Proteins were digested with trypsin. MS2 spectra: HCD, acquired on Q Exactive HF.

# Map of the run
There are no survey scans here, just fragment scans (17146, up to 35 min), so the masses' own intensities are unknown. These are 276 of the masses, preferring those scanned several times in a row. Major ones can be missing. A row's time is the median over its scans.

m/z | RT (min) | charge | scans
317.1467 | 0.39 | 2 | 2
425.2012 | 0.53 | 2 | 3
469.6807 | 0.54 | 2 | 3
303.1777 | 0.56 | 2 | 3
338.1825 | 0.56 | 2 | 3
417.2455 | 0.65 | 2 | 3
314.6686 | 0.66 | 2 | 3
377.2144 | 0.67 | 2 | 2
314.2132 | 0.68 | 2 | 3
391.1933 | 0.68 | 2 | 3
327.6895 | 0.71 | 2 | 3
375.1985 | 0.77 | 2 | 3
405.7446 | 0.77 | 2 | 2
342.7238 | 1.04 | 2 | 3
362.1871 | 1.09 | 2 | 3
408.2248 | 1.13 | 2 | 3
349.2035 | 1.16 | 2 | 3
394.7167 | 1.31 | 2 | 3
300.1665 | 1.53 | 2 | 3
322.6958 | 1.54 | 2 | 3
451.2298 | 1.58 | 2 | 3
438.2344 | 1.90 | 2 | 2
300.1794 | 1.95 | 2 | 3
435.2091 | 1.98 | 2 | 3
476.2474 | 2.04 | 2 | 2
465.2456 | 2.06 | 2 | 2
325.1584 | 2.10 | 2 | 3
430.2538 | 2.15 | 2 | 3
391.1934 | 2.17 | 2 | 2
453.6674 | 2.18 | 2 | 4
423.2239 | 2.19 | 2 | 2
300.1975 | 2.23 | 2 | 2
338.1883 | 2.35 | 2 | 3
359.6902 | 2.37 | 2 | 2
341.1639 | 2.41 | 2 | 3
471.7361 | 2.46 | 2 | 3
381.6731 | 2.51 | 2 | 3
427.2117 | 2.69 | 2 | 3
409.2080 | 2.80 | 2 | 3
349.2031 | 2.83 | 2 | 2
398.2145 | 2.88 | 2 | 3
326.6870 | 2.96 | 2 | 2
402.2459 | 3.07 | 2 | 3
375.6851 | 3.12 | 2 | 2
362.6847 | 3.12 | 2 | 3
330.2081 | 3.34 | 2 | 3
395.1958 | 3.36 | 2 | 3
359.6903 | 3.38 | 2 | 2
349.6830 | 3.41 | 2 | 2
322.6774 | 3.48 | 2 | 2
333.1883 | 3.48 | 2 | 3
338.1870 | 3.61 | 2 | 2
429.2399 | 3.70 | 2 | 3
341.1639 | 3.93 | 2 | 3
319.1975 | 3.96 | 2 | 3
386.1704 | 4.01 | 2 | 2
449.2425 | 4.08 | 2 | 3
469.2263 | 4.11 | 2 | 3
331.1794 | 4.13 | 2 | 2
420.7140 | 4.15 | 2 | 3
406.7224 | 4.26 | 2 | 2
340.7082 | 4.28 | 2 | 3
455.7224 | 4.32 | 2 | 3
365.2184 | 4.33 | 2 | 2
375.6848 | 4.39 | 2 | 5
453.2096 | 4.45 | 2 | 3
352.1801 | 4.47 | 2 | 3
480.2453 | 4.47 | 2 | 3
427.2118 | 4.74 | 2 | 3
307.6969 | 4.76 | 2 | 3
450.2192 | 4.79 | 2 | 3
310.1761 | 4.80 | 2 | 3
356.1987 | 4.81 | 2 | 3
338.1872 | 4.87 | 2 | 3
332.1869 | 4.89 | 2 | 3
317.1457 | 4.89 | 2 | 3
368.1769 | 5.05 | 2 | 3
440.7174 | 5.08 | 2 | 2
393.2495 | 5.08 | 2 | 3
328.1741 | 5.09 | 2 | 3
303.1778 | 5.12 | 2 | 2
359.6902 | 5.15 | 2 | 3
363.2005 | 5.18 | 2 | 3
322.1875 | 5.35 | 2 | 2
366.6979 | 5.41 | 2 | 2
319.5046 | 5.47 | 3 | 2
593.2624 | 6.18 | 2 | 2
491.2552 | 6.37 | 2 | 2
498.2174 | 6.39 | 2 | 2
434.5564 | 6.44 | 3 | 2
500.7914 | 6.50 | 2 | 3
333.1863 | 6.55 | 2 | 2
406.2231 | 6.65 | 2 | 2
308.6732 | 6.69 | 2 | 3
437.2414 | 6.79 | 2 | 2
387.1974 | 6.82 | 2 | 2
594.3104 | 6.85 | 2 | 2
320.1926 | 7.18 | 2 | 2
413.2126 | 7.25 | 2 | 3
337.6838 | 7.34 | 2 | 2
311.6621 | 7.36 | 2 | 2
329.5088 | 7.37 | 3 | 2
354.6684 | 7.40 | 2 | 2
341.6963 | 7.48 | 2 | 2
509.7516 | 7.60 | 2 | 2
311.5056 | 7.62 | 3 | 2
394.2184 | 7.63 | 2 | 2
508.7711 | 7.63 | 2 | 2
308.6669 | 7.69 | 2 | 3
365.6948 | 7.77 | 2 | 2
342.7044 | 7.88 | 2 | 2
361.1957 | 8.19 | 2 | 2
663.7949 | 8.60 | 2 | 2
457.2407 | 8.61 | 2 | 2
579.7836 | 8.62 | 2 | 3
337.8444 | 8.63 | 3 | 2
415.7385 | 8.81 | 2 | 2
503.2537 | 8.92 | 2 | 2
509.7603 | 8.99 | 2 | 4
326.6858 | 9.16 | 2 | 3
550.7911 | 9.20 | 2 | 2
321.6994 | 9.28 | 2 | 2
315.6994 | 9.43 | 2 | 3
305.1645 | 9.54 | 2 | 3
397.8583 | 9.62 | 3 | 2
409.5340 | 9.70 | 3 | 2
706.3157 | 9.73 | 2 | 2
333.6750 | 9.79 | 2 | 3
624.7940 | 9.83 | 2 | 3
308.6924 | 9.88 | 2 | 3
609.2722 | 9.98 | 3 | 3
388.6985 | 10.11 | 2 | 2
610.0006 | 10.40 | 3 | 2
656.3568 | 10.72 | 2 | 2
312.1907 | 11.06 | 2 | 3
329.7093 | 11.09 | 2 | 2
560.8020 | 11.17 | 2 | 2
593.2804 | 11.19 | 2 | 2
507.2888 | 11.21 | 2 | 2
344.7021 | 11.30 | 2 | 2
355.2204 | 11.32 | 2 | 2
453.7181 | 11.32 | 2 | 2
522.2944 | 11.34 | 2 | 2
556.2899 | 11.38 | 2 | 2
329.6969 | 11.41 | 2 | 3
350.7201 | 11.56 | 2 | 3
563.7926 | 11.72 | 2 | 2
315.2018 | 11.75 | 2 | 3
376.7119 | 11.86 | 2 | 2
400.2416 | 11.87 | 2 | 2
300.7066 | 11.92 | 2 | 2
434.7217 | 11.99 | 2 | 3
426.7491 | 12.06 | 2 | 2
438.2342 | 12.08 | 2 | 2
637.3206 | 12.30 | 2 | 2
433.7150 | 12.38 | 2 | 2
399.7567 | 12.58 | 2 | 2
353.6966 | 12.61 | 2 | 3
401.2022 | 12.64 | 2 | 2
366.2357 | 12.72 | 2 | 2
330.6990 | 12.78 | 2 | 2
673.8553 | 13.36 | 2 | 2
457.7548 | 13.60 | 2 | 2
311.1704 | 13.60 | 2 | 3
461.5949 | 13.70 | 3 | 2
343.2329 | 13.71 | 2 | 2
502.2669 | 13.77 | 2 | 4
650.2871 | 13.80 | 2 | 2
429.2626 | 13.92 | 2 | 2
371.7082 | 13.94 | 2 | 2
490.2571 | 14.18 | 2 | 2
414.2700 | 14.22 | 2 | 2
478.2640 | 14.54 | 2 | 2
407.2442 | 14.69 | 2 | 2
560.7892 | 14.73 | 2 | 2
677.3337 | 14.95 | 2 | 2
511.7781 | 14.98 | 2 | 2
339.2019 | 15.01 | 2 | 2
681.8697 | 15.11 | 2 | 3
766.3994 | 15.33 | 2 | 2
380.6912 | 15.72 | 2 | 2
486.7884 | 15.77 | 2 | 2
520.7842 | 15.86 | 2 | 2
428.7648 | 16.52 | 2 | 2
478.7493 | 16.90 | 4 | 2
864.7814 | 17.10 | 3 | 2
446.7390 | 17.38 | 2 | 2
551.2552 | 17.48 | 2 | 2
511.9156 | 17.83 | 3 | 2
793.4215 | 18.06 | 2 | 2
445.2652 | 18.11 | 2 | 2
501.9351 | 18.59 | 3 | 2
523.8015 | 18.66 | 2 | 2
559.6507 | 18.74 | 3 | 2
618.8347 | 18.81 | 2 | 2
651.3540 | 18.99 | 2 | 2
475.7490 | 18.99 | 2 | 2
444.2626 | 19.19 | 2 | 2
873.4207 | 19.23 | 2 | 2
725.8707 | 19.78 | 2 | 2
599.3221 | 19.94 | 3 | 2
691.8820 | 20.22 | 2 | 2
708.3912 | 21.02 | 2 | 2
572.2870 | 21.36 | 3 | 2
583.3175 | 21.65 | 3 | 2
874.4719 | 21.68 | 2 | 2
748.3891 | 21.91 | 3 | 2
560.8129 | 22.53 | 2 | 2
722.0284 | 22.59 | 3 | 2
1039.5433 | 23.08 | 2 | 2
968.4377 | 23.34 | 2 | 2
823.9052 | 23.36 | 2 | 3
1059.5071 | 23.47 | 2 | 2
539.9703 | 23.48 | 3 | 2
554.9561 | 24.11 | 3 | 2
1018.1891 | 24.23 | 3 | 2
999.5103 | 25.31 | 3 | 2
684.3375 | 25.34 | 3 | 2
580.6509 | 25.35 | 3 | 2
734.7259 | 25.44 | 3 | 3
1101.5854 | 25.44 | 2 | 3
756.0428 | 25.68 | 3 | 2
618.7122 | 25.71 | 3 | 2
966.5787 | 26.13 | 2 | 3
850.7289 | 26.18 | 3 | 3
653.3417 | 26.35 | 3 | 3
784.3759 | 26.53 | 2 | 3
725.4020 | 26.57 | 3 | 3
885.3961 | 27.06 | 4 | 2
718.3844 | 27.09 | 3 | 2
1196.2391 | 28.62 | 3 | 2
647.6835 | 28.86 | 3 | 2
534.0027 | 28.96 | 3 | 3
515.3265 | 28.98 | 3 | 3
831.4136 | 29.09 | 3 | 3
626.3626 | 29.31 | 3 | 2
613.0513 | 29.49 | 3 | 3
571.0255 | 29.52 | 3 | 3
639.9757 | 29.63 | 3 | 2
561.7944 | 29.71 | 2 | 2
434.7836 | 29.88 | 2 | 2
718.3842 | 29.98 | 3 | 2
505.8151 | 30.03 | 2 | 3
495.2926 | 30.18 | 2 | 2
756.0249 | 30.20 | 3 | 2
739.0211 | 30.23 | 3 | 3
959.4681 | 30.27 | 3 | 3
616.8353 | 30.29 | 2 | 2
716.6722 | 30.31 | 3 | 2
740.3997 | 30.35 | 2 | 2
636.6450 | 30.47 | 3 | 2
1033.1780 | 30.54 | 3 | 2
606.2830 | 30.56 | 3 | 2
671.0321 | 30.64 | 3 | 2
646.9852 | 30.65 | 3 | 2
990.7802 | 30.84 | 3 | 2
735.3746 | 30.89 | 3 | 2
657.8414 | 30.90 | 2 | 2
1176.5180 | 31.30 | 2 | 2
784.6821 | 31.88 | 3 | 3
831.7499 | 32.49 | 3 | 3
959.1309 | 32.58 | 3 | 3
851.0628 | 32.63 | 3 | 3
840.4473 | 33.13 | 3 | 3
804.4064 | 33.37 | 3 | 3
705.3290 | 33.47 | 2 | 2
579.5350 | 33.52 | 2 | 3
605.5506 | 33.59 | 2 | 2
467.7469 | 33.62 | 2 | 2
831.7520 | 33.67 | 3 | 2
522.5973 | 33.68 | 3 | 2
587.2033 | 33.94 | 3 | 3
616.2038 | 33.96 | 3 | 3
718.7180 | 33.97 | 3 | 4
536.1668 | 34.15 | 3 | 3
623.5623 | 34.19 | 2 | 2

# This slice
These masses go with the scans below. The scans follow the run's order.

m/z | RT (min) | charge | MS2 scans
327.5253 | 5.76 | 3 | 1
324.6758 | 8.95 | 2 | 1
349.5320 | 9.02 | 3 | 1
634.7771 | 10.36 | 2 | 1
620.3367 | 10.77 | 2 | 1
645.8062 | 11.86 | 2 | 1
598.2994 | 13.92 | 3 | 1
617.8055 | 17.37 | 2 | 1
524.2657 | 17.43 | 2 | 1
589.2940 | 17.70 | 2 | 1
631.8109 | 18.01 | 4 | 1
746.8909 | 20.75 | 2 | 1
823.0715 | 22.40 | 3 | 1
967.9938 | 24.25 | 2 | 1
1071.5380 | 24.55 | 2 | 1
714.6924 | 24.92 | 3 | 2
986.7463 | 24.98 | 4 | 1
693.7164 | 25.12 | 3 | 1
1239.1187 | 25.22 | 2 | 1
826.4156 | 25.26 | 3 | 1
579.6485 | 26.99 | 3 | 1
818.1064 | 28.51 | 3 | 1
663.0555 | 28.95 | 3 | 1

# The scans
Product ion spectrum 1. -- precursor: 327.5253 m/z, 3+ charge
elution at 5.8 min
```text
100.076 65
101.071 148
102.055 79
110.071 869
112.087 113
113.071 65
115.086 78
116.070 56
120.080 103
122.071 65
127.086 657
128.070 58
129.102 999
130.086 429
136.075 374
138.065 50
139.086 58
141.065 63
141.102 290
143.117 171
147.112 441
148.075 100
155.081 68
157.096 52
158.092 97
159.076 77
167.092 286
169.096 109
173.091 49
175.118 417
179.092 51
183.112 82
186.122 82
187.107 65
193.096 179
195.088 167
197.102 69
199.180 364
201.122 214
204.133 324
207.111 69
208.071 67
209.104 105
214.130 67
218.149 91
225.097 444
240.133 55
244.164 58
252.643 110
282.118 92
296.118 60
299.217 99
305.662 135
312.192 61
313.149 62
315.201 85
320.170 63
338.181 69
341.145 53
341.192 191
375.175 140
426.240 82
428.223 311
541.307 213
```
Call: no confident match

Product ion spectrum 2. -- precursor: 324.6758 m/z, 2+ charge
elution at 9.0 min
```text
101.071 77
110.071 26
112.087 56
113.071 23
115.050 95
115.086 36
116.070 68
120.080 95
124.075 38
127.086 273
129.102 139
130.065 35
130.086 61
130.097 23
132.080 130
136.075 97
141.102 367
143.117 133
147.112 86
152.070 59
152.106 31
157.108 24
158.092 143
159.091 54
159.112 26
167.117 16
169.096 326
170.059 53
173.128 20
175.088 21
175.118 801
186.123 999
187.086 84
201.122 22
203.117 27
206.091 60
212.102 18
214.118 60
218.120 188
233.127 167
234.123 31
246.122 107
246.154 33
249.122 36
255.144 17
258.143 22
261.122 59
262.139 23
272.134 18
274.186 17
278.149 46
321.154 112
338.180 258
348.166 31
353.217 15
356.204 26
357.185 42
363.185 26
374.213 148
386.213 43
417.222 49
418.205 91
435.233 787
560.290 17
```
Call: no peptide assigned

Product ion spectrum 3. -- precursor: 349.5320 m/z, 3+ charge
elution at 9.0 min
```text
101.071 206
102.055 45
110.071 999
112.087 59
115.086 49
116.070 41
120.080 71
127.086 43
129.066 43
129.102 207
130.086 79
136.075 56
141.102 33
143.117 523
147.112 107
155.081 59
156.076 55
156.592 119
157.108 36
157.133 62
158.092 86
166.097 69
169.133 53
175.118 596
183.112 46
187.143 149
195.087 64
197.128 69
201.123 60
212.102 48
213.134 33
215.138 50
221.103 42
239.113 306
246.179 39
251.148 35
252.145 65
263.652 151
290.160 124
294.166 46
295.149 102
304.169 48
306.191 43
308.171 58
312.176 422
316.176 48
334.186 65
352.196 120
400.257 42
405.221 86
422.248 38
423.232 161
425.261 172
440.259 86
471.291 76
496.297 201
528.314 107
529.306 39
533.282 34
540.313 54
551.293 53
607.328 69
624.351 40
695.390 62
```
Call: HTLAQAIHR (prob. 99%)
Fragment annotation:
| m/z | ion |
|---|---|
| 101.071 | Imm-Q |
| 110.071 | Imm-H |
| 112.087 | Imm-R-NH3 |
| 156.592 | y2++ |
| 157.108 | y1-H2O+ |
| 158.092 | y1-NH3+ |
| 175.118 | y1+ |
| 187.143 | TL-CO internal |
| 197.128 | TL-H2O internal |
| 213.134 | y3++ |
| 215.138 | TL internal |
| 221.103 | b2-H2O+ |
| 239.113 | b2+ |
| 251.148 | IH internal |
| 294.166 | y2-H2O+ |
| 295.149 | y2-NH3+ |
| 304.169 | y5-NH3++ |
| 312.176 | y2+ |
| 334.186 | b3-H2O+ |
| 352.196 | b3+ |
| 405.221 | b4-H2O+ |
| 423.232 | b4+ |
| 425.261 | y3+ |
| 496.297 | y4+ |
| 533.282 | b5-H2O+ |
| 551.293 | b5+ |
| 607.328 | y5-NH3+ |
| 624.351 | y5+ |
| 695.390 | y6+ |

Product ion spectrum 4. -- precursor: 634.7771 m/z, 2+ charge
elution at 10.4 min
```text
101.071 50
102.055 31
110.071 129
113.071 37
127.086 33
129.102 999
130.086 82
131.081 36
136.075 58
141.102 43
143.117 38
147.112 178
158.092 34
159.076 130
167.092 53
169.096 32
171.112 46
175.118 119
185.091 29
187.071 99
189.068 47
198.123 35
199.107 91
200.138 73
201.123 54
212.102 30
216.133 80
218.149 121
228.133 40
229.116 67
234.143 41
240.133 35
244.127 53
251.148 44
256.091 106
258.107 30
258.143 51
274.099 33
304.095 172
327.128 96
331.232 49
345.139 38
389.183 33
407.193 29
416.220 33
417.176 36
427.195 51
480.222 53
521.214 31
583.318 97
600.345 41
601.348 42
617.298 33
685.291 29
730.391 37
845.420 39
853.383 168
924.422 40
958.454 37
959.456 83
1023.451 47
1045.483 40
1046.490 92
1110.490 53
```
Call: DASAAPAC[Carbamidomethyl]GYASK (prob. 90%)
Fragment annotation:
| m/z | ion |
|---|---|
| 129.102 | y1-H2O+ |
| 130.086 | y1-NH3+ |
| 136.075 | Imm-Y |
| 147.112 | y1+ |
| 159.076 | a2+ |
| 187.071 | b2+ |
| 216.133 | y2-H2O+ |
| 234.143 | y2+ |
| 240.133 | AAP internal |
| 256.091 | b3-H2O+ |
| 274.099 | b3+ |
| 327.128 | b4-H2O+ |
| 345.139 | b4+ |
| 427.195 | y8++ |
| 685.291 | y6+ |
| 853.383 | y8+ |
| 924.422 | y9+ |

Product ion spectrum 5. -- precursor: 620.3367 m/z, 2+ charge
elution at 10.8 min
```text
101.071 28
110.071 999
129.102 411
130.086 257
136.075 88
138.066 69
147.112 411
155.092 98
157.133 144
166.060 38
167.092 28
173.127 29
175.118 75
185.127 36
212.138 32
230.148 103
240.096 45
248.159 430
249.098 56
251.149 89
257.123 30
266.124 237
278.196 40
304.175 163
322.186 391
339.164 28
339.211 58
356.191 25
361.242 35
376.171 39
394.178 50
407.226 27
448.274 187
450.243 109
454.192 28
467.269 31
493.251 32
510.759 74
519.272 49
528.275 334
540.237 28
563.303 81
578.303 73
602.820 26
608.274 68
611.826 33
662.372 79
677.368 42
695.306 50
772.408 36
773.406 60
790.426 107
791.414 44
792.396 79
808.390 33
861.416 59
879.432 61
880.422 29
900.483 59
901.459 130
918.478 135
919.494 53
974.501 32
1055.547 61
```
Call: ALHQQVDSLTK (prob. 99%)
Fragment annotation:
| m/z | ion |
|---|---|
| 101.071 | Imm-Q |
| 110.071 | Imm-H |
| 129.102 | y1-H2O+ |
| 130.086 | y1-NH3+ |
| 147.112 | y1+ |
| 157.133 | a2+ |
| 185.127 | b2+ |
| 230.148 | y2-H2O+ |
| 248.159 | y2+ |
| 251.149 | LH internal |
| 257.123 | QQ internal |
| 266.124 | HQ internal |
| 304.175 | b3-H2O+ |
| 322.186 | b3+ |
| 356.191 | QQV internal |
| 361.242 | y3+ |
| 448.274 | y4+ |
| 450.243 | b4+ |
| 493.251 | HQQV internal |
| 519.272 | y9-H2O++ |
| 528.275 | y9++ |
| 563.303 | y5+ |
| 578.303 | b5+ |
| 611.826 | prec-NH3++ |
| 662.372 | y6+ |
| 677.368 | b6+ |
| 773.406 | y7-NH3+ |
| 790.426 | y7+ |
| 792.396 | b7+ |
| 861.416 | b8-H2O+ |
| 879.432 | b8+ |
| 900.483 | y8-H2O+ |
| 901.459 | y8-NH3+ |
| 918.478 | y8+ |
| 974.501 | b9-H2O+ |
| 1055.547 | y9+ |

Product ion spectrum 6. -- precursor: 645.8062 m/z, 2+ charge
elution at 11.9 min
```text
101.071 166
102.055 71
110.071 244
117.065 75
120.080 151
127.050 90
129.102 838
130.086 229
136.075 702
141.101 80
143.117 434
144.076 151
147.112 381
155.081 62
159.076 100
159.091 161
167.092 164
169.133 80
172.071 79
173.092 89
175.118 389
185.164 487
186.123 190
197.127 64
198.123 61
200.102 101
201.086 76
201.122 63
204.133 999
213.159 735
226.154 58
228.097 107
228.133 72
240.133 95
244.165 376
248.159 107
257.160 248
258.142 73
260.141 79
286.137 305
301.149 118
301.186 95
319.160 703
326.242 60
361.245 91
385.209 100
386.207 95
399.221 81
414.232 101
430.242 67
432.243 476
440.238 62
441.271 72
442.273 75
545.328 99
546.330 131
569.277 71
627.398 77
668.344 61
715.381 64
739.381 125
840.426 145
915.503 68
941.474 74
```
Call: no reliable match

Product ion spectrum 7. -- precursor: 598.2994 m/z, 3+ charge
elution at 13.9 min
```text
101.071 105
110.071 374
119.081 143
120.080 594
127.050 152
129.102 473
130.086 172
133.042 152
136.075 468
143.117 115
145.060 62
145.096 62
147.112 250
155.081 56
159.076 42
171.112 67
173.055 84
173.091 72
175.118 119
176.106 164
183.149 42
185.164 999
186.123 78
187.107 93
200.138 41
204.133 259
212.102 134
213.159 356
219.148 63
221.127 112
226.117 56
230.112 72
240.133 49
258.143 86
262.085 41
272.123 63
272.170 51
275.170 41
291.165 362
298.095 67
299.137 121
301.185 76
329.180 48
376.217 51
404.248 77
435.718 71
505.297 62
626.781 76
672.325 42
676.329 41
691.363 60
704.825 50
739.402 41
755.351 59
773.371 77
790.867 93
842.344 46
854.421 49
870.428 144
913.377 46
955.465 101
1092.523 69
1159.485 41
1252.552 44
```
Call: IVATGVC[Carbamidomethyl]HTDAYTLSGK (prob. 99%)
Fragment annotation:
| m/z | ion |
|---|---|
| 110.071 | Imm-H |
| 127.050 | SG-H2O internal |
| 129.102 | y1-H2O+ |
| 130.086 | y1-NH3+ |
| 133.042 | Imm-C(cam) |
| 136.075 | Imm-Y |
| 143.117 | VA-CO internal |
| 145.060 | SG internal |
| 145.096 | AT-CO internal |
| 147.112 | y1+ |
| 155.081 | AT-H2O internal |
| 159.076 | TG internal |
| 171.112 | VA internal |
| 173.091 | AT internal |
| 185.164 | a2+ |
| 186.123 | y2-H2O+ |
| 187.107 | y2-NH3+ |
| 204.133 | y2+ |
| 212.102 | ATG-H2O internal |
| 213.159 | b2+ |
| 230.112 | ATG internal |
| 240.133 | TGV-H2O internal |
| 258.143 | TGV internal |
| 291.165 | y3+ |
| 298.095 | C[Carbamidomethyl]H internal |
| 329.180 | VATG internal |
| 404.248 | y4+ |
| 505.297 | y5+ |
| 626.781 | y11++ |
| 704.825 | y13++ |
| 739.402 | y7+ |
| 755.351 | y14++ |
| 790.867 | y15++ |
| 854.421 | y8+ |
| 955.465 | y9+ |
| 1092.523 | y10+ |
| 1252.552 | y11+ |

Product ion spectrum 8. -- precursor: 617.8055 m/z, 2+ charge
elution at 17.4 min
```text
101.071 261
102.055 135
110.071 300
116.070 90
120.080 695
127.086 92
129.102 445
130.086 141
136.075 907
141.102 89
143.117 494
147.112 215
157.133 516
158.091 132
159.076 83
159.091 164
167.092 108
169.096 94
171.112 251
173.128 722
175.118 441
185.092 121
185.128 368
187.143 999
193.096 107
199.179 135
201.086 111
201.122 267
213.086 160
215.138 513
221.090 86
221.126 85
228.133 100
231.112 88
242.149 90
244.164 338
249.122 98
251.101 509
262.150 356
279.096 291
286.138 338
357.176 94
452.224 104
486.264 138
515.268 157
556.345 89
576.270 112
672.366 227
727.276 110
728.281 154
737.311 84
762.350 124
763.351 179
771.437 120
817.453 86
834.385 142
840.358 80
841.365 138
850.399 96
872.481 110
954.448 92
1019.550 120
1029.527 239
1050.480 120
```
Call: ALAELE[Carbamidomethyl]DNFR (prob. 25%); or ALAELED[Carbamidomethyl]NFR (prob. 15%)
Fragment annotation (best match):
| m/z | ion |
|---|---|
| 102.055 | Imm-E |
| 120.080 | Imm-F |
| 157.133 | a2+ |
| 158.091 | y1-NH3+ |
| 175.118 | y1+ |
| 185.128 | b2+ |
| 737.311 | y5+ |
| 850.399 | y6+ |
| 1050.480 | y8+ |

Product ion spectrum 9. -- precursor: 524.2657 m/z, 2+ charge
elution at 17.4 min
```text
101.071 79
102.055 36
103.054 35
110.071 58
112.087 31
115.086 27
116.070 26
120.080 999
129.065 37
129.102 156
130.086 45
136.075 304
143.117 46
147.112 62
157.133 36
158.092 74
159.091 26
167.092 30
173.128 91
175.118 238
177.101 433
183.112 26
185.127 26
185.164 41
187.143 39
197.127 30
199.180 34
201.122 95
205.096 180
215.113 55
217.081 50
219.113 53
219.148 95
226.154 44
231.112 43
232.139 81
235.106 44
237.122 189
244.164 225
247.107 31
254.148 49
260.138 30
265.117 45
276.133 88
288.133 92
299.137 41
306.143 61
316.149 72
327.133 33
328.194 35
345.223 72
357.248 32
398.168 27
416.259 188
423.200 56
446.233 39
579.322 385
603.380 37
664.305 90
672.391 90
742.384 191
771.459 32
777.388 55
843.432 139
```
Call: GFTYYAIGR (prob. 99%)
Fragment annotation:
| m/z | ion |
|---|---|
| 112.087 | Imm-R-NH3 |
| 120.080 | Imm-F |
| 136.075 | Imm-Y |
| 157.133 | AI-CO internal |
| 158.092 | y1-NH3+ |
| 175.118 | y1+ |
| 177.101 | a2+ |
| 185.127 | AI internal |
| 205.096 | b2+ |
| 215.113 | y2-NH3+ |
| 232.139 | y2+ |
| 235.106 | YA internal |
| 237.122 | TY-CO internal |
| 247.107 | TY-H2O internal |
| 265.117 | TY internal |
| 288.133 | b3-H2O+ |
| 299.137 | YY-CO internal |
| 306.143 | b3+ |
| 327.133 | YY internal |
| 328.194 | y3-NH3+ |
| 345.223 | y3+ |
| 398.168 | YYA internal |
| 416.259 | y4+ |
| 579.322 | y5+ |
| 742.384 | y6+ |
| 843.432 | y7+ |

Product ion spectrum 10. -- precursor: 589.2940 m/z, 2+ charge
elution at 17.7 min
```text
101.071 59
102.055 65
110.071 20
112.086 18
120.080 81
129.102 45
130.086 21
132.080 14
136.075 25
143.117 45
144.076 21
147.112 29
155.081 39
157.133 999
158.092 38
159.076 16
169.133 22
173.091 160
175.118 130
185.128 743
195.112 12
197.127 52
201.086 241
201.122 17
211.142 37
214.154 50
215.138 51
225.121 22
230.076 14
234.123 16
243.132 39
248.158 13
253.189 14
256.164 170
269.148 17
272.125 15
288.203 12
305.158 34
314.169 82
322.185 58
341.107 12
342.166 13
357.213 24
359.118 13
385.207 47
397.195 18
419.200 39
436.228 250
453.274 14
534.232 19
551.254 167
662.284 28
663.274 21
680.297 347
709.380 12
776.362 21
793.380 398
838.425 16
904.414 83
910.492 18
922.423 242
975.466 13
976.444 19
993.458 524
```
Call: ALAELEDNFR (prob. 99%)
Fragment annotation:
| m/z | ion |
|---|---|
| 102.055 | Imm-E |
| 112.086 | Imm-R-NH3 |
| 120.080 | Imm-F |
| 157.133 | a2+ |
| 158.092 | y1-NH3+ |
| 173.091 | AE-CO internal |
| 175.118 | y1+ |
| 185.128 | b2+ |
| 201.086 | AE internal |
| 215.138 | EL-CO internal |
| 225.121 | EL-H2O internal |
| 230.076 | DN internal |
| 243.132 | EL internal |
| 256.164 | b3+ |
| 305.158 | y2-NH3+ |
| 314.169 | LAE internal |
| 322.185 | y2+ |
| 341.107 | EDN-H2O internal |
| 357.213 | a4+ |
| 359.118 | EDN internal |
| 385.207 | b4+ |
| 397.195 | y6++ |
| 419.200 | y3-NH3+ |
| 436.228 | y3+ |
| 534.232 | y4-NH3+ |
| 551.254 | y4+ |
| 662.284 | y5-H2O+ |
| 663.274 | y5-NH3+ |
| 680.297 | y5+ |
| 793.380 | y6+ |
| 904.414 | y7-H2O+ |
| 922.423 | y7+ |
| 993.458 | y8+ |

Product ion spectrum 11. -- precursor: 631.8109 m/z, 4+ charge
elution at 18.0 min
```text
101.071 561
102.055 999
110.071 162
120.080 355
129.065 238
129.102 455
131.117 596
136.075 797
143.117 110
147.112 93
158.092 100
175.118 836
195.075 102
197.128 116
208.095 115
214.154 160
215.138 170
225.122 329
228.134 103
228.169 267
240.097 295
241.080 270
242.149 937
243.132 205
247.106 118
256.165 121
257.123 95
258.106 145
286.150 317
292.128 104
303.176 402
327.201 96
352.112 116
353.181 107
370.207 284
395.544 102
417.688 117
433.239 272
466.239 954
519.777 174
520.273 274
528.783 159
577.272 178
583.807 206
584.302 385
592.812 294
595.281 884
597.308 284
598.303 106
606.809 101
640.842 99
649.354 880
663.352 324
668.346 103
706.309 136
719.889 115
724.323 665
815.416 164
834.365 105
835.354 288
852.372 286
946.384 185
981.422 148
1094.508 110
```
Call: none found

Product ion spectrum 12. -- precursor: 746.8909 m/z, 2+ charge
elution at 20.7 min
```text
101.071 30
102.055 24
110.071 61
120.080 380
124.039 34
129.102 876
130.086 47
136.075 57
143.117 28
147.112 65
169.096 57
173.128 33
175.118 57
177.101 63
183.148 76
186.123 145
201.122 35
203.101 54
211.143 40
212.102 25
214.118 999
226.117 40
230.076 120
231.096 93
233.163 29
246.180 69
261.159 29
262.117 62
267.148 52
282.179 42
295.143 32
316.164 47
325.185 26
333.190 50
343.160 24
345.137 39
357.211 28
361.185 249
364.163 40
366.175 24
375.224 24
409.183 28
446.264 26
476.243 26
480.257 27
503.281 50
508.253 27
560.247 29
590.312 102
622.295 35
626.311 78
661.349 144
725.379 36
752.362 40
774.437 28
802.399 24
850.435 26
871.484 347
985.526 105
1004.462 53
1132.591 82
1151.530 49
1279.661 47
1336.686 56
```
Call: [Carbamidomethyl]-VGFFNPIASGAEVK (prob. 90%)
Fragment annotation:
| m/z | ion |
|---|---|
| 102.055 | Imm-E |
| 120.080 | Imm-F |
| 129.102 | a1+ |
| 130.086 | y1-NH3+ |
| 147.112 | y1+ |
| 183.148 | PI-CO internal |
| 186.123 | a2+ |
| 211.143 | PI internal |
| 212.102 | NP internal |
| 214.118 | b2+ |
| 246.180 | y2+ |
| 262.117 | FN internal |
| 267.148 | FF-CO internal |
| 282.179 | PIA internal |
| 295.143 | FF internal |
| 325.185 | NPI internal |
| 333.190 | a3+ |
| 345.137 | SGAE internal |
| 357.211 | y3-H2O+ |
| 361.185 | b3+ |
| 375.224 | y3+ |
| 409.183 | FFN internal |
| 446.264 | y4+ |
| 480.257 | a4+ |
| 503.281 | y5+ |
| 508.253 | b4+ |
| 590.312 | y6+ |
| 622.295 | b5+ |
| 661.349 | y7+ |
| 774.437 | y8+ |
| 871.484 | y9+ |
| 985.526 | y10+ |
| 1132.591 | y11+ |
| 1279.661 | y12+ |
| 1336.686 | y13+ |

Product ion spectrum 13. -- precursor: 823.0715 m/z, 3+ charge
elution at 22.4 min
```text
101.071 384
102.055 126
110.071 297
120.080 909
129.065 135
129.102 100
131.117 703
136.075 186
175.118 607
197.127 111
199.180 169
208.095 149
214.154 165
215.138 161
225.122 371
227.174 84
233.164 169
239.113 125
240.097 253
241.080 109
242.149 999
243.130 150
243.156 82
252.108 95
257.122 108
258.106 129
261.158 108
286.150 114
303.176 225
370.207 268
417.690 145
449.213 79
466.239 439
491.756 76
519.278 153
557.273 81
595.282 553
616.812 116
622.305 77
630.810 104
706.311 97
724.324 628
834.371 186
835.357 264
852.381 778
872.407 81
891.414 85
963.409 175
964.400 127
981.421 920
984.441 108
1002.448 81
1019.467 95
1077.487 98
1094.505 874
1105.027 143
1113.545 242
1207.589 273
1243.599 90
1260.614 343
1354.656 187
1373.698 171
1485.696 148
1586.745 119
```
Call: LQQLFNHTMFILEQEEYQR (prob. 99%)
Fragment annotation:
| m/z | ion |
|---|---|
| 101.071 | Imm-Q |
| 102.055 | Imm-E |
| 110.071 | Imm-H |
| 120.080 | Imm-F |
| 136.075 | Imm-Y |
| 175.118 | y1+ |
| 199.180 | IL-CO internal |
| 214.154 | a2+ |
| 225.122 | b2-NH3+ |
| 227.174 | IL internal |
| 233.164 | LF-CO internal |
| 239.113 | HT internal |
| 240.097 | EQ-H2O internal |
| 242.149 | b2+ |
| 252.108 | NH internal |
| 257.122 | QQ internal |
| 258.106 | EQ internal |
| 261.158 | LF internal |
| 286.150 | y2-NH3+ |
| 303.176 | y2+ |
| 370.207 | b3+ |
| 417.690 | y6-H2O++ |
| 449.213 | y3-NH3+ |
| 466.239 | y3+ |
| 491.756 | b8++ |
| 557.273 | b9++ |
| 595.282 | y4+ |
| 630.810 | b10++ |
| 706.311 | y5-H2O+ |
| 724.324 | y5+ |
| 834.371 | y6-H2O+ |
| 835.357 | y6-NH3+ |
| 852.381 | y6+ |
| 963.409 | y7-H2O+ |
| 964.400 | y7-NH3+ |
| 981.421 | y7+ |
| 984.441 | y15-NH3++ |
| 1077.487 | y8-NH3+ |
| 1094.505 | y8+ |
| 1105.027 | y17-NH3++ |
| 1113.545 | b9+ |
| 1207.589 | y9+ |
| 1260.614 | b10+ |
| 1354.656 | y10+ |
| 1373.698 | b11+ |
| 1485.696 | y11+ |
| 1586.745 | y12+ |

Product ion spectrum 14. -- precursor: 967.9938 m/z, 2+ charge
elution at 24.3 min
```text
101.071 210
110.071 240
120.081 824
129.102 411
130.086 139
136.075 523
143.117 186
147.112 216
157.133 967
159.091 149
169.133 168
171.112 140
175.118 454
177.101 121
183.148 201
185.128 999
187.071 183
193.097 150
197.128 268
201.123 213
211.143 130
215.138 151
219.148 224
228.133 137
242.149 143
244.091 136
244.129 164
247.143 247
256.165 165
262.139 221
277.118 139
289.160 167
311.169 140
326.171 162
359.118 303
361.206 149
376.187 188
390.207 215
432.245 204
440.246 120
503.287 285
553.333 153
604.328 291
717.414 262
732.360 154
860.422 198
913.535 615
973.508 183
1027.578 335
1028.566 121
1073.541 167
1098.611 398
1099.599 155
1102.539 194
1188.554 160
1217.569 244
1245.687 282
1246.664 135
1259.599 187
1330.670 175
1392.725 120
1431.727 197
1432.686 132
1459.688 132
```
Call: AIADGDFFANPVLTAAVDK (prob. 99%)
Fragment annotation:
| m/z | ion |
|---|---|
| 120.081 | Imm-F |
| 129.102 | y1-H2O+ |
| 130.086 | y1-NH3+ |
| 143.117 | AV-CO internal |
| 147.112 | y1+ |
| 157.133 | a2+ |
| 169.133 | PV-CO internal |
| 171.112 | AV internal |
| 185.128 | b2+ |
| 187.071 | AD internal |
| 197.128 | PV internal |
| 215.138 | LT internal |
| 242.149 | AAV internal |
| 244.091 | ADG internal |
| 244.129 | y2-H2O+ |
| 256.165 | b3+ |
| 262.139 | y2+ |
| 311.169 | NPV internal |
| 359.118 | ADGD internal |
| 361.206 | y3+ |
| 432.245 | y4+ |
| 503.287 | y5+ |
| 553.333 | PVLTAA internal |
| 604.328 | y6+ |
| 717.414 | y7+ |
| 913.535 | y9+ |
| 1027.578 | y10+ |
| 1098.611 | y11+ |
| 1245.687 | y12+ |
| 1392.725 | y13+ |
| 1432.686 | b14+ |

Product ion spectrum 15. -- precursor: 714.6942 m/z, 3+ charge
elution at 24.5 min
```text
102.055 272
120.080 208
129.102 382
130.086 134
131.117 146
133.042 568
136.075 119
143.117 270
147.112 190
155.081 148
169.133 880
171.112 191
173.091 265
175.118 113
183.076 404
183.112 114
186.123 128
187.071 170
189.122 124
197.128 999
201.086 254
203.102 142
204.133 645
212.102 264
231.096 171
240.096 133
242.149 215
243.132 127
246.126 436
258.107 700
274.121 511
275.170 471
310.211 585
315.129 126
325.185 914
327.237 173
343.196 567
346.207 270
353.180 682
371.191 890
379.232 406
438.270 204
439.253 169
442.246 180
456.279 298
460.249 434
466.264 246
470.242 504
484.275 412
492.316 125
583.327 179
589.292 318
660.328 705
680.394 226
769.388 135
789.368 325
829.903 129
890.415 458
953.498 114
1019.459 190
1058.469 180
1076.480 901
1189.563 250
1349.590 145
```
Call: EAGLIPVLC[Carbamidomethyl]IGETEAENAAGK (prob. 99%)
Fragment annotation:
| m/z | ion |
|---|---|
| 102.055 | a1+ |
| 129.102 | y1-H2O+ |
| 130.086 | y1-NH3+ |
| 133.042 | Imm-C(cam) |
| 143.117 | GL-CO internal |
| 147.112 | y1+ |
| 169.133 | PV-CO internal |
| 171.112 | GL internal |
| 173.091 | a2+ |
| 183.076 | b2-H2O+ |
| 186.123 | y2-H2O+ |
| 187.071 | GE internal |
| 197.128 | PV internal |
| 201.086 | b2+ |
| 203.102 | ET-CO internal |
| 204.133 | y2+ |
| 231.096 | ET internal |
| 240.096 | b3-H2O+ |
| 242.149 | AGL internal |
| 246.126 | LC[Carbamidomethyl]-CO internal |
| 258.107 | b3+ |
| 274.121 | LC[Carbamidomethyl] internal |
| 275.170 | y3+ |
| 310.211 | IPV internal |
| 315.129 | AEN internal |
| 343.196 | a4+ |
| 346.207 | y4+ |
| 353.180 | b4-H2O+ |
| 371.191 | b4+ |
| 456.279 | a5+ |
| 460.249 | y5+ |
| 466.264 | b5-H2O+ |
| 470.242 | PVLC[Carbamidomethyl] internal |
| 484.275 | b5+ |
| 583.327 | PVLC[Carbamidomethyl]I internal |
| 589.292 | y6+ |
| 660.328 | y7+ |
| 680.394 | b7+ |
| 789.368 | y8+ |
| 829.903 | y16++ |
| 890.415 | y9+ |
| 1019.459 | y10+ |
| 1058.469 | y11-H2O+ |
| 1076.480 | y11+ |
| 1189.563 | y12+ |
| 1349.590 | y13+ |

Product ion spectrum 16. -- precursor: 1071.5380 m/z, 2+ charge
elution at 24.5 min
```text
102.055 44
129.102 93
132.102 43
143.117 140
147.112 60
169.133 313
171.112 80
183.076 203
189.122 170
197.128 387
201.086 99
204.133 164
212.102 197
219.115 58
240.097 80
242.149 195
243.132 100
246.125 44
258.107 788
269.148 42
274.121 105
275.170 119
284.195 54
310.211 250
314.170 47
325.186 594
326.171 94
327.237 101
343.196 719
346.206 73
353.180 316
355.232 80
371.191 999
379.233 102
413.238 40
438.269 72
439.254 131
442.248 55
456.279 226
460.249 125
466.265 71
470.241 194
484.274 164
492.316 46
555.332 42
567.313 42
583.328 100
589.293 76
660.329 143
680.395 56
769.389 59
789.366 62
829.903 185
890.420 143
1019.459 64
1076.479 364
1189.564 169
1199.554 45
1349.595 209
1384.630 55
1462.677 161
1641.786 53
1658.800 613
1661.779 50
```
Same neutral mass as scan 15, at another charge and at about the same time. Shared peaks include that scan's y7+, y8+, y9+, y10+, y11+, y12+, y13+ and y16++.
Call: EAGLIPVLC[Carbamidomethyl]IGETEAENAAGK (prob. 99%)
Fragment annotation:
| m/z | ion |
|---|---|
| 102.055 | a1+ |
| 129.102 | y1-H2O+ |
| 143.117 | GL-CO internal |
| 147.112 | y1+ |
| 169.133 | PV-CO internal |
| 171.112 | GL internal |
| 183.076 | b2-H2O+ |
| 197.128 | PV internal |
| 201.086 | b2+ |
| 204.133 | y2+ |
| 240.097 | b3-H2O+ |
| 242.149 | AGL internal |
| 246.125 | LC[Carbamidomethyl]-CO internal |
| 258.107 | b3+ |
| 274.121 | LC[Carbamidomethyl] internal |
| 275.170 | y3+ |
| 284.195 | GLI internal |
| 310.211 | IPV internal |
| 343.196 | a4+ |
| 346.206 | y4+ |
| 353.180 | b4-H2O+ |
| 355.232 | AGLI internal |
| 371.191 | b4+ |
| 456.279 | a5+ |
| 460.249 | y5+ |
| 466.265 | b5-H2O+ |
| 470.241 | PVLC[Carbamidomethyl] internal |
| 484.274 | b5+ |
| 583.328 | PVLC[Carbamidomethyl]I internal |
| 589.293 | y6+ |
| 660.329 | y7+ |
| 680.395 | b7+ |
| 789.366 | y8+ |
| 829.903 | y16++ |
| 890.420 | y9+ |
| 1019.459 | y10+ |
| 1076.479 | y11+ |
| 1189.564 | y12+ |
| 1349.595 | y13+ |
| 1462.677 | y14+ |
| 1641.786 | y16-NH3+ |
| 1658.800 | y16+ |

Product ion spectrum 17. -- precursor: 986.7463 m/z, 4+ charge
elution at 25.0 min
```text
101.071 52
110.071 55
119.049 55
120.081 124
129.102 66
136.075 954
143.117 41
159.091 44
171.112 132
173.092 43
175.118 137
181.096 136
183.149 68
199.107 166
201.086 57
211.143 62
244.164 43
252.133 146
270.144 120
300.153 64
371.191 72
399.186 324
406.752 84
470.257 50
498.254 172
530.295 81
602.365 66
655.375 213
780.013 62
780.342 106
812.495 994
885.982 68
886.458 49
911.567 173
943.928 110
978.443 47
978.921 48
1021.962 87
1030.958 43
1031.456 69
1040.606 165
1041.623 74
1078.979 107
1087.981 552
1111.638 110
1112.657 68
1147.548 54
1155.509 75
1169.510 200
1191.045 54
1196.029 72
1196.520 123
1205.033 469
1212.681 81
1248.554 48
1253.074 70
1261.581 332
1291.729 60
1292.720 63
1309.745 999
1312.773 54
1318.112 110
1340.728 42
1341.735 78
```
Call: FGEDLFHTRPLEEEADSSNYALIPTAEVPLTNLVR (prob. 90%)
Fragment annotation:
| m/z | ion |
|---|---|
| 110.071 | Imm-H |
| 120.081 | Imm-F |
| 136.075 | Imm-Y |
| 171.112 | PT-CO internal |
| 173.092 | TA internal |
| 175.118 | y1+ |
| 181.096 | PT-H2O internal |
| 183.149 | PL-CO internal |
| 199.107 | PT internal |
| 201.086 | EA internal |
| 211.143 | PL internal |
| 252.133 | PTA-H2O internal |
| 270.144 | PTA internal |
| 300.153 | AEV internal |
| 399.186 | PTAE internal |
| 406.752 | y7++ |
| 498.254 | PTAEV internal |
| 602.365 | y5+ |
| 655.375 | y12++ |
| 780.013 | b20+++ |
| 780.342 | b20+++ isotope |
| 812.495 | y7+ |
| 911.567 | y8+ |
| 943.928 | b16++ |
| 978.443 | b17-H2O++ |
| 978.921 | b17-NH3++ |
| 1021.962 | b18-H2O++ |
| 1030.958 | b18++ |
| 1031.456 | b18++ isotope |
| 1040.606 | y9+ |
| 1078.979 | b19-H2O++ |
| 1087.981 | b19++ |
| 1111.638 | y10+ |
| 1169.510 | b20++ |
| 1196.029 | b21-H2O++ |
| 1196.520 | b21-NH3++ |
| 1205.033 | b21++ |
| 1212.681 | y11+ |
| 1253.074 | b22-NH3++ |
| 1261.581 | b22++ |
| 1291.729 | y12-H2O+ |
| 1292.720 | y12-NH3+ |
| 1309.745 | y12+ |
| 1318.112 | b23++ |

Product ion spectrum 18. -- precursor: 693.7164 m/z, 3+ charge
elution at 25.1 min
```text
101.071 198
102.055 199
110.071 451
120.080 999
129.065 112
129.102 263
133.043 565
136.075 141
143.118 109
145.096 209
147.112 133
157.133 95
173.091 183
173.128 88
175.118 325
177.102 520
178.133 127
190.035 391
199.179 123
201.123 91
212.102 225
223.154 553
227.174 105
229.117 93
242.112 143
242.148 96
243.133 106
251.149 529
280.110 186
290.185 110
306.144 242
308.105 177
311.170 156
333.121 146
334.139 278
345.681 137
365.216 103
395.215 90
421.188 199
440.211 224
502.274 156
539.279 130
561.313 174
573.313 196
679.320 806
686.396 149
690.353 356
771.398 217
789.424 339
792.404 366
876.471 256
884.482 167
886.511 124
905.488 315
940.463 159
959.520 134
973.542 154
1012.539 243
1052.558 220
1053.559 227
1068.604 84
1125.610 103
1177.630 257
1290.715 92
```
Call: HLPNVEVIGFSSLLAHFAK (prob. 99%)
Fragment annotation:
| m/z | ion |
|---|---|
| 102.055 | Imm-E |
| 110.071 | Imm-H |
| 120.080 | Imm-F |
| 129.102 | y1-H2O+ |
| 147.112 | y1+ |
| 201.123 | y2-NH3+ |
| 223.154 | a2+ |
| 251.149 | b2+ |
| 311.170 | PNV internal |
| 345.681 | b6++ |
| 365.216 | y3+ |
| 395.215 | b7++ |
| 440.211 | PNVE internal |
| 502.274 | y4+ |
| 539.279 | PNVEV internal |
| 561.313 | b5+ |
| 573.313 | y5+ |
| 686.396 | y6+ |
| 690.353 | b6+ |
| 789.424 | b7+ |
| 886.511 | y8+ |
| 959.520 | b9+ |
| 973.542 | y9+ |
| 1177.630 | y11+ |
| 1290.715 | y12+ |

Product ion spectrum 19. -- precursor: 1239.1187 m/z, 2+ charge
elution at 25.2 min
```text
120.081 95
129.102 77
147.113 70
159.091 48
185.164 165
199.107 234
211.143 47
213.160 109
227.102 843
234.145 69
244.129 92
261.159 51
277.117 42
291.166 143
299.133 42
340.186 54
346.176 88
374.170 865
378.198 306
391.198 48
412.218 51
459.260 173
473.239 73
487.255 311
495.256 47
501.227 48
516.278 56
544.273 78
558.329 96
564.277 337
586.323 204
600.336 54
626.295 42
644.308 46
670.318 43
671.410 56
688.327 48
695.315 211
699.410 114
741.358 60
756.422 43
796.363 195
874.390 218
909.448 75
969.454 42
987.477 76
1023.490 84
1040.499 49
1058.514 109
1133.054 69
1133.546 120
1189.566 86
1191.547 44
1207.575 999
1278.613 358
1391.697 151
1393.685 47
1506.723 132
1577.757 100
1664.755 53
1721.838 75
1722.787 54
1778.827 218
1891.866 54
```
Call: VLPEFLGGSADLAPSNLTMWSGSK (prob. 99%)
Fragment annotation:
| m/z | ion |
|---|---|
| 120.081 | Imm-F |
| 129.102 | y1-H2O+ |
| 147.113 | y1+ |
| 159.091 | Imm-W |
| 185.164 | a2+ |
| 199.107 | PE-CO internal |
| 211.143 | LP internal |
| 213.160 | b2+ |
| 227.102 | PE internal |
| 234.145 | y2+ |
| 261.159 | FL internal |
| 277.117 | EF internal |
| 291.166 | y3+ |
| 299.133 | PSN internal |
| 340.186 | LPE internal |
| 346.176 | LTM internal |
| 374.170 | PEF internal |
| 378.198 | y4+ |
| 412.218 | PSNL internal |
| 487.255 | LPEF internal |
| 544.273 | PEFLG internal |
| 558.329 | a5+ |
| 564.277 | y5+ |
| 586.323 | b5+ |
| 644.308 | PSNLTM internal |
| 671.410 | a6+ |
| 695.315 | y6+ |
| 699.410 | b6+ |
| 756.422 | b7+ |
| 796.363 | y7+ |
| 909.448 | y8+ |
| 1023.490 | y9+ |
| 1133.054 | y22++ |
| 1133.546 | y22++ isotope |
| 1207.575 | y11+ |
| 1278.613 | y12+ |
| 1391.697 | y13+ |
| 1506.723 | y14+ |
| 1577.757 | y15+ |
| 1778.827 | y18+ |

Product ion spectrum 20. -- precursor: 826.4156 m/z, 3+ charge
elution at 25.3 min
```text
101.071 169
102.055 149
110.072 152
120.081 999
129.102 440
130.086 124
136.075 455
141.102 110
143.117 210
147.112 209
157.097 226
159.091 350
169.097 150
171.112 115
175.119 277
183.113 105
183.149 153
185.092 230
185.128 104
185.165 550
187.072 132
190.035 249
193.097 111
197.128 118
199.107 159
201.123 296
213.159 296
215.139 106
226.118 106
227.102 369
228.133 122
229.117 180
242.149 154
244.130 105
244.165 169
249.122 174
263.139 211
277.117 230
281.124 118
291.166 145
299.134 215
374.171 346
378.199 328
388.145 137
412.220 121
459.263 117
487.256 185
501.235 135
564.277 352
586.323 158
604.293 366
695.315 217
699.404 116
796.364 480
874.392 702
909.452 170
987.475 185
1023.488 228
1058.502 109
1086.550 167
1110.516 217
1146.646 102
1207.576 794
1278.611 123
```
The same neutral mass as scan 19, at another charge and at about the same time. Shared peaks include that scan's y4+, y5+, y6+, y7+, y8+, y9+, y11+ and y12+.
Call: VLPEFLGGSADLAPSNLTMWSGSK (prob. 99%)
Fragment annotation:
| m/z | ion |
|---|---|
| 102.055 | Imm-E |
| 120.081 | Imm-F |
| 129.102 | y1-H2O+ |
| 130.086 | y1-NH3+ |
| 141.102 | AP-CO internal |
| 143.117 | LG-CO internal |
| 147.112 | y1+ |
| 157.097 | PS-CO internal |
| 159.091 | Imm-W |
| 169.097 | AP internal |
| 171.112 | LG internal |
| 185.092 | PS internal |
| 185.128 | LA internal |
| 185.165 | a2+ |
| 187.072 | AD internal |
| 197.128 | LT-H2O internal |
| 199.107 | PE-CO internal |
| 201.123 | DL-CO internal |
| 213.159 | b2+ |
| 215.139 | LT internal |
| 227.102 | PE internal |
| 228.133 | NL internal |
| 229.117 | DL internal |
| 249.122 | EF-CO internal |
| 277.117 | EF internal |
| 281.124 | PSN-H2O internal |
| 291.166 | y3+ |
| 299.134 | PSN internal |
| 374.171 | PEF internal |
| 378.199 | y4+ |
| 412.220 | PSNL internal |
| 487.256 | LPEF internal |
| 564.277 | y5+ |
| 586.323 | b5+ |
| 604.293 | y11++ |
| 695.315 | y6+ |
| 699.404 | b6+ |
| 796.364 | y7+ |
| 909.452 | y8+ |
| 1023.488 | y9+ |
| 1086.550 | b11+ |
| 1110.516 | y10+ |
| 1207.576 | y11+ |
| 1278.611 | y12+ |

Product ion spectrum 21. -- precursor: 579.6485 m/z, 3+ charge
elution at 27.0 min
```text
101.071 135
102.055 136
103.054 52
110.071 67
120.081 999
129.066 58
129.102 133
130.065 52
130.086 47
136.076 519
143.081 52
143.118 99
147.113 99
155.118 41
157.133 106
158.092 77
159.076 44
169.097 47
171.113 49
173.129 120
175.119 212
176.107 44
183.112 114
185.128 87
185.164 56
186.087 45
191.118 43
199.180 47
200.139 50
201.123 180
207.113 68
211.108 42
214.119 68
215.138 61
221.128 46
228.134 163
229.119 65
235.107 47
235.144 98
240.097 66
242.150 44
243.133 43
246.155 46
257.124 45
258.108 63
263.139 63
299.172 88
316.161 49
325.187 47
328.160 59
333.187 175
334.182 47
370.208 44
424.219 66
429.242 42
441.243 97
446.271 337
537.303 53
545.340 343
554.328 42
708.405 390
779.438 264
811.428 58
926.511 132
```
Call: LNAAALEQFAYVLSAR (prob. 99%)
Fragment annotation:
| m/z | ion |
|---|---|
| 101.071 | Imm-Q |
| 102.055 | Imm-E |
| 120.081 | Imm-F |
| 136.076 | Imm-Y |
| 143.081 | AA internal |
| 157.133 | AL-CO internal |
| 158.092 | y1-NH3+ |
| 159.076 | SA internal |
| 173.129 | LS-CO internal |
| 175.119 | y1+ |
| 183.112 | LS-H2O internal |
| 185.128 | AL internal |
| 186.087 | NA internal |
| 200.139 | a2+ |
| 201.123 | LS internal |
| 207.113 | AY-CO internal |
| 211.108 | b2-NH3+ |
| 214.119 | AAA internal |
| 215.138 | LE-CO internal |
| 228.134 | b2+ |
| 235.107 | AY internal |
| 235.144 | YV-CO internal |
| 240.097 | EQ-H2O internal |
| 243.133 | LE internal |
| 246.155 | y2+ |
| 257.124 | NAA internal |
| 258.108 | EQ internal |
| 263.139 | YV internal |
| 299.172 | b3+ |
| 316.161 | y3-NH3+ |
| 328.160 | NAAA internal |
| 333.187 | y3+ |
| 370.208 | b4+ |
| 424.219 | b5-NH3+ |
| 429.242 | y4-NH3+ |
| 441.243 | b5+ |
| 446.271 | y4+ |
| 537.303 | b6-NH3+ |
| 545.340 | y5+ |
| 554.328 | b6+ |
| 708.405 | y6+ |
| 779.438 | y7+ |
| 811.428 | b8+ |
| 926.511 | y8+ |

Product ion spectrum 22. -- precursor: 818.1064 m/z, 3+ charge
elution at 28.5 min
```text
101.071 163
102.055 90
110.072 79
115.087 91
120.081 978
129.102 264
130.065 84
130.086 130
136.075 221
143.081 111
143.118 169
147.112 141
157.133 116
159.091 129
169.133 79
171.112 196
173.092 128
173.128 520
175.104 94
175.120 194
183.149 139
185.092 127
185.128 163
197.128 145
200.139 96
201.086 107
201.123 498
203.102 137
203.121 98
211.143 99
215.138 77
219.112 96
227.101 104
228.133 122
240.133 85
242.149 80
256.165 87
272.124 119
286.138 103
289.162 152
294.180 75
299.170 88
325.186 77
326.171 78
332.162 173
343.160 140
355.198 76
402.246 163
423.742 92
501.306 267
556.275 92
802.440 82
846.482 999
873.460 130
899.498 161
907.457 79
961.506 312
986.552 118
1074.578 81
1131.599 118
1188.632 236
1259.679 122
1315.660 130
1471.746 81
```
Call: TTTTSLLASVFAAGGLDPTFVIGGR (prob. 90%)
Fragment annotation:
| m/z | ion |
|---|---|
| 120.081 | Imm-F |
| 175.104 | a2+ |
| 175.120 | y1+ |
| 185.092 | b2-H2O+ |
| 203.102 | b2+ |
| 228.133 | GGL internal |
| 286.138 | b3-H2O+ |
| 289.162 | y3+ |
| 299.170 | AGGL internal |
| 326.171 | LDP internal |
| 343.160 | GGLD internal |
| 402.246 | y4+ |
| 423.742 | y8++ |
| 501.306 | y5+ |
| 846.482 | y8+ |
| 961.506 | y9+ |
| 1074.578 | y10+ |
| 1131.599 | y11+ |
| 1188.632 | y12+ |
| 1259.679 | y13+ |

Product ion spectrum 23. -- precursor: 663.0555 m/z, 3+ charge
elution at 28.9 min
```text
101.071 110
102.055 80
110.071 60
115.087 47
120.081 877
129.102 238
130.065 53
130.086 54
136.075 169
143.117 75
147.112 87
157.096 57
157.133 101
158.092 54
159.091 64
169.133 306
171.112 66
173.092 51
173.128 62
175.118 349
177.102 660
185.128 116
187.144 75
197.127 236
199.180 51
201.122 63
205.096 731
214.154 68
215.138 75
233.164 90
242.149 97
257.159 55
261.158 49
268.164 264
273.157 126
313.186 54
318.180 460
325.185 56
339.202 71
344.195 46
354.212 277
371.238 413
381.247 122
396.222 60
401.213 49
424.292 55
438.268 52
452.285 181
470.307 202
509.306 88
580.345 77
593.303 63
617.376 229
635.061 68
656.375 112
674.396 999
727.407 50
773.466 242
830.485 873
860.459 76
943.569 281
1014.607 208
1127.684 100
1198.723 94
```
Call: GFLFGAPVALALGVGFVPVR (prob. 99%)
Fragment annotation:
| m/z | ion |
|---|---|
| 120.081 | Imm-F |
| 129.102 | GV-CO internal |
| 143.117 | VA-CO internal |
| 157.096 | GV internal |
| 157.133 | AL-CO internal |
| 158.092 | y1-NH3+ |
| 169.133 | PV-CO internal |
| 171.112 | VA internal |
| 175.118 | y1+ |
| 177.102 | a2+ |
| 185.128 | AL internal |
| 197.127 | PV internal |
| 205.096 | b2+ |
| 233.164 | FL-CO internal |
| 242.149 | ALG internal |
| 257.159 | y2-NH3+ |
| 261.158 | FL internal |
| 268.164 | APV internal |
| 318.180 | b3+ |
| 325.185 | GAPV internal |
| 339.202 | APVA internal |
| 344.195 | FVP internal |
| 354.212 | y3-NH3+ |
| 371.238 | y3+ |
| 381.247 | PVAL internal |
| 452.285 | PVALA internal |
| 470.307 | y4+ |
| 593.303 | b6+ |
| 617.376 | y5+ |
| 674.396 | y6+ |
| 773.466 | y7+ |
| 830.485 | y8+ |
| 860.459 | b9+ |
| 943.569 | y9+ |
| 1014.607 | y10+ |
| 1127.684 | y11+ |
| 1198.723 | y12+ |

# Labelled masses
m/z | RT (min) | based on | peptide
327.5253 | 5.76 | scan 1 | unknown
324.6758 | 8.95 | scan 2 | unknown
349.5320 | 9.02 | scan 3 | HTLAQAIHR
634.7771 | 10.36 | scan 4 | DASAAPAC[Carbamidomethyl]GYASK
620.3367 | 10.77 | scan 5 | ALHQQVDSLTK
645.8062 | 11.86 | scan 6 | unknown
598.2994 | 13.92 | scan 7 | IVATGVC[Carbamidomethyl]HTDAYTLSGK
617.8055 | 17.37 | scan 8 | ALAELE[Carbamidomethyl]DNFR (only a guess)
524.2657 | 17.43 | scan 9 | GFTYYAIGR
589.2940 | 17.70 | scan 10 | ALAELEDNFR
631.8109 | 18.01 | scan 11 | unknown
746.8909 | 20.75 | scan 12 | [Carbamidomethyl]-VGFFNPIASGAEVK
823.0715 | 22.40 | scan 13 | LQQLFNHTMFILEQEEYQR
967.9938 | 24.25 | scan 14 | AIADGDFFANPVLTAAVDK
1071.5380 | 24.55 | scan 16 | EAGLIPVLC[Carbamidomethyl]IGETEAENAAGK
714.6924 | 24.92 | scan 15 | EAGLIPVLC[Carbamidomethyl]IGETEAENAAGK
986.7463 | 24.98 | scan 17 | FGEDLFHTRPLEEEADSSNYALIPTAEVPLTNLVR
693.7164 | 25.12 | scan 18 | HLPNVEVIGFSSLLAHFAK
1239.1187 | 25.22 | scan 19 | VLPEFLGGSADLAPSNLTMWSGSK
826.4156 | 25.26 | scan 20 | VLPEFLGGSADLAPSNLTMWSGSK
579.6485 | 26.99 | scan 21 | LNAAALEQFAYVLSAR
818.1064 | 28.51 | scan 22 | TTTTSLLASVFAAGGLDPTFVIGGR
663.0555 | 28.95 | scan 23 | GFLFGAPVALALGVGFVPVR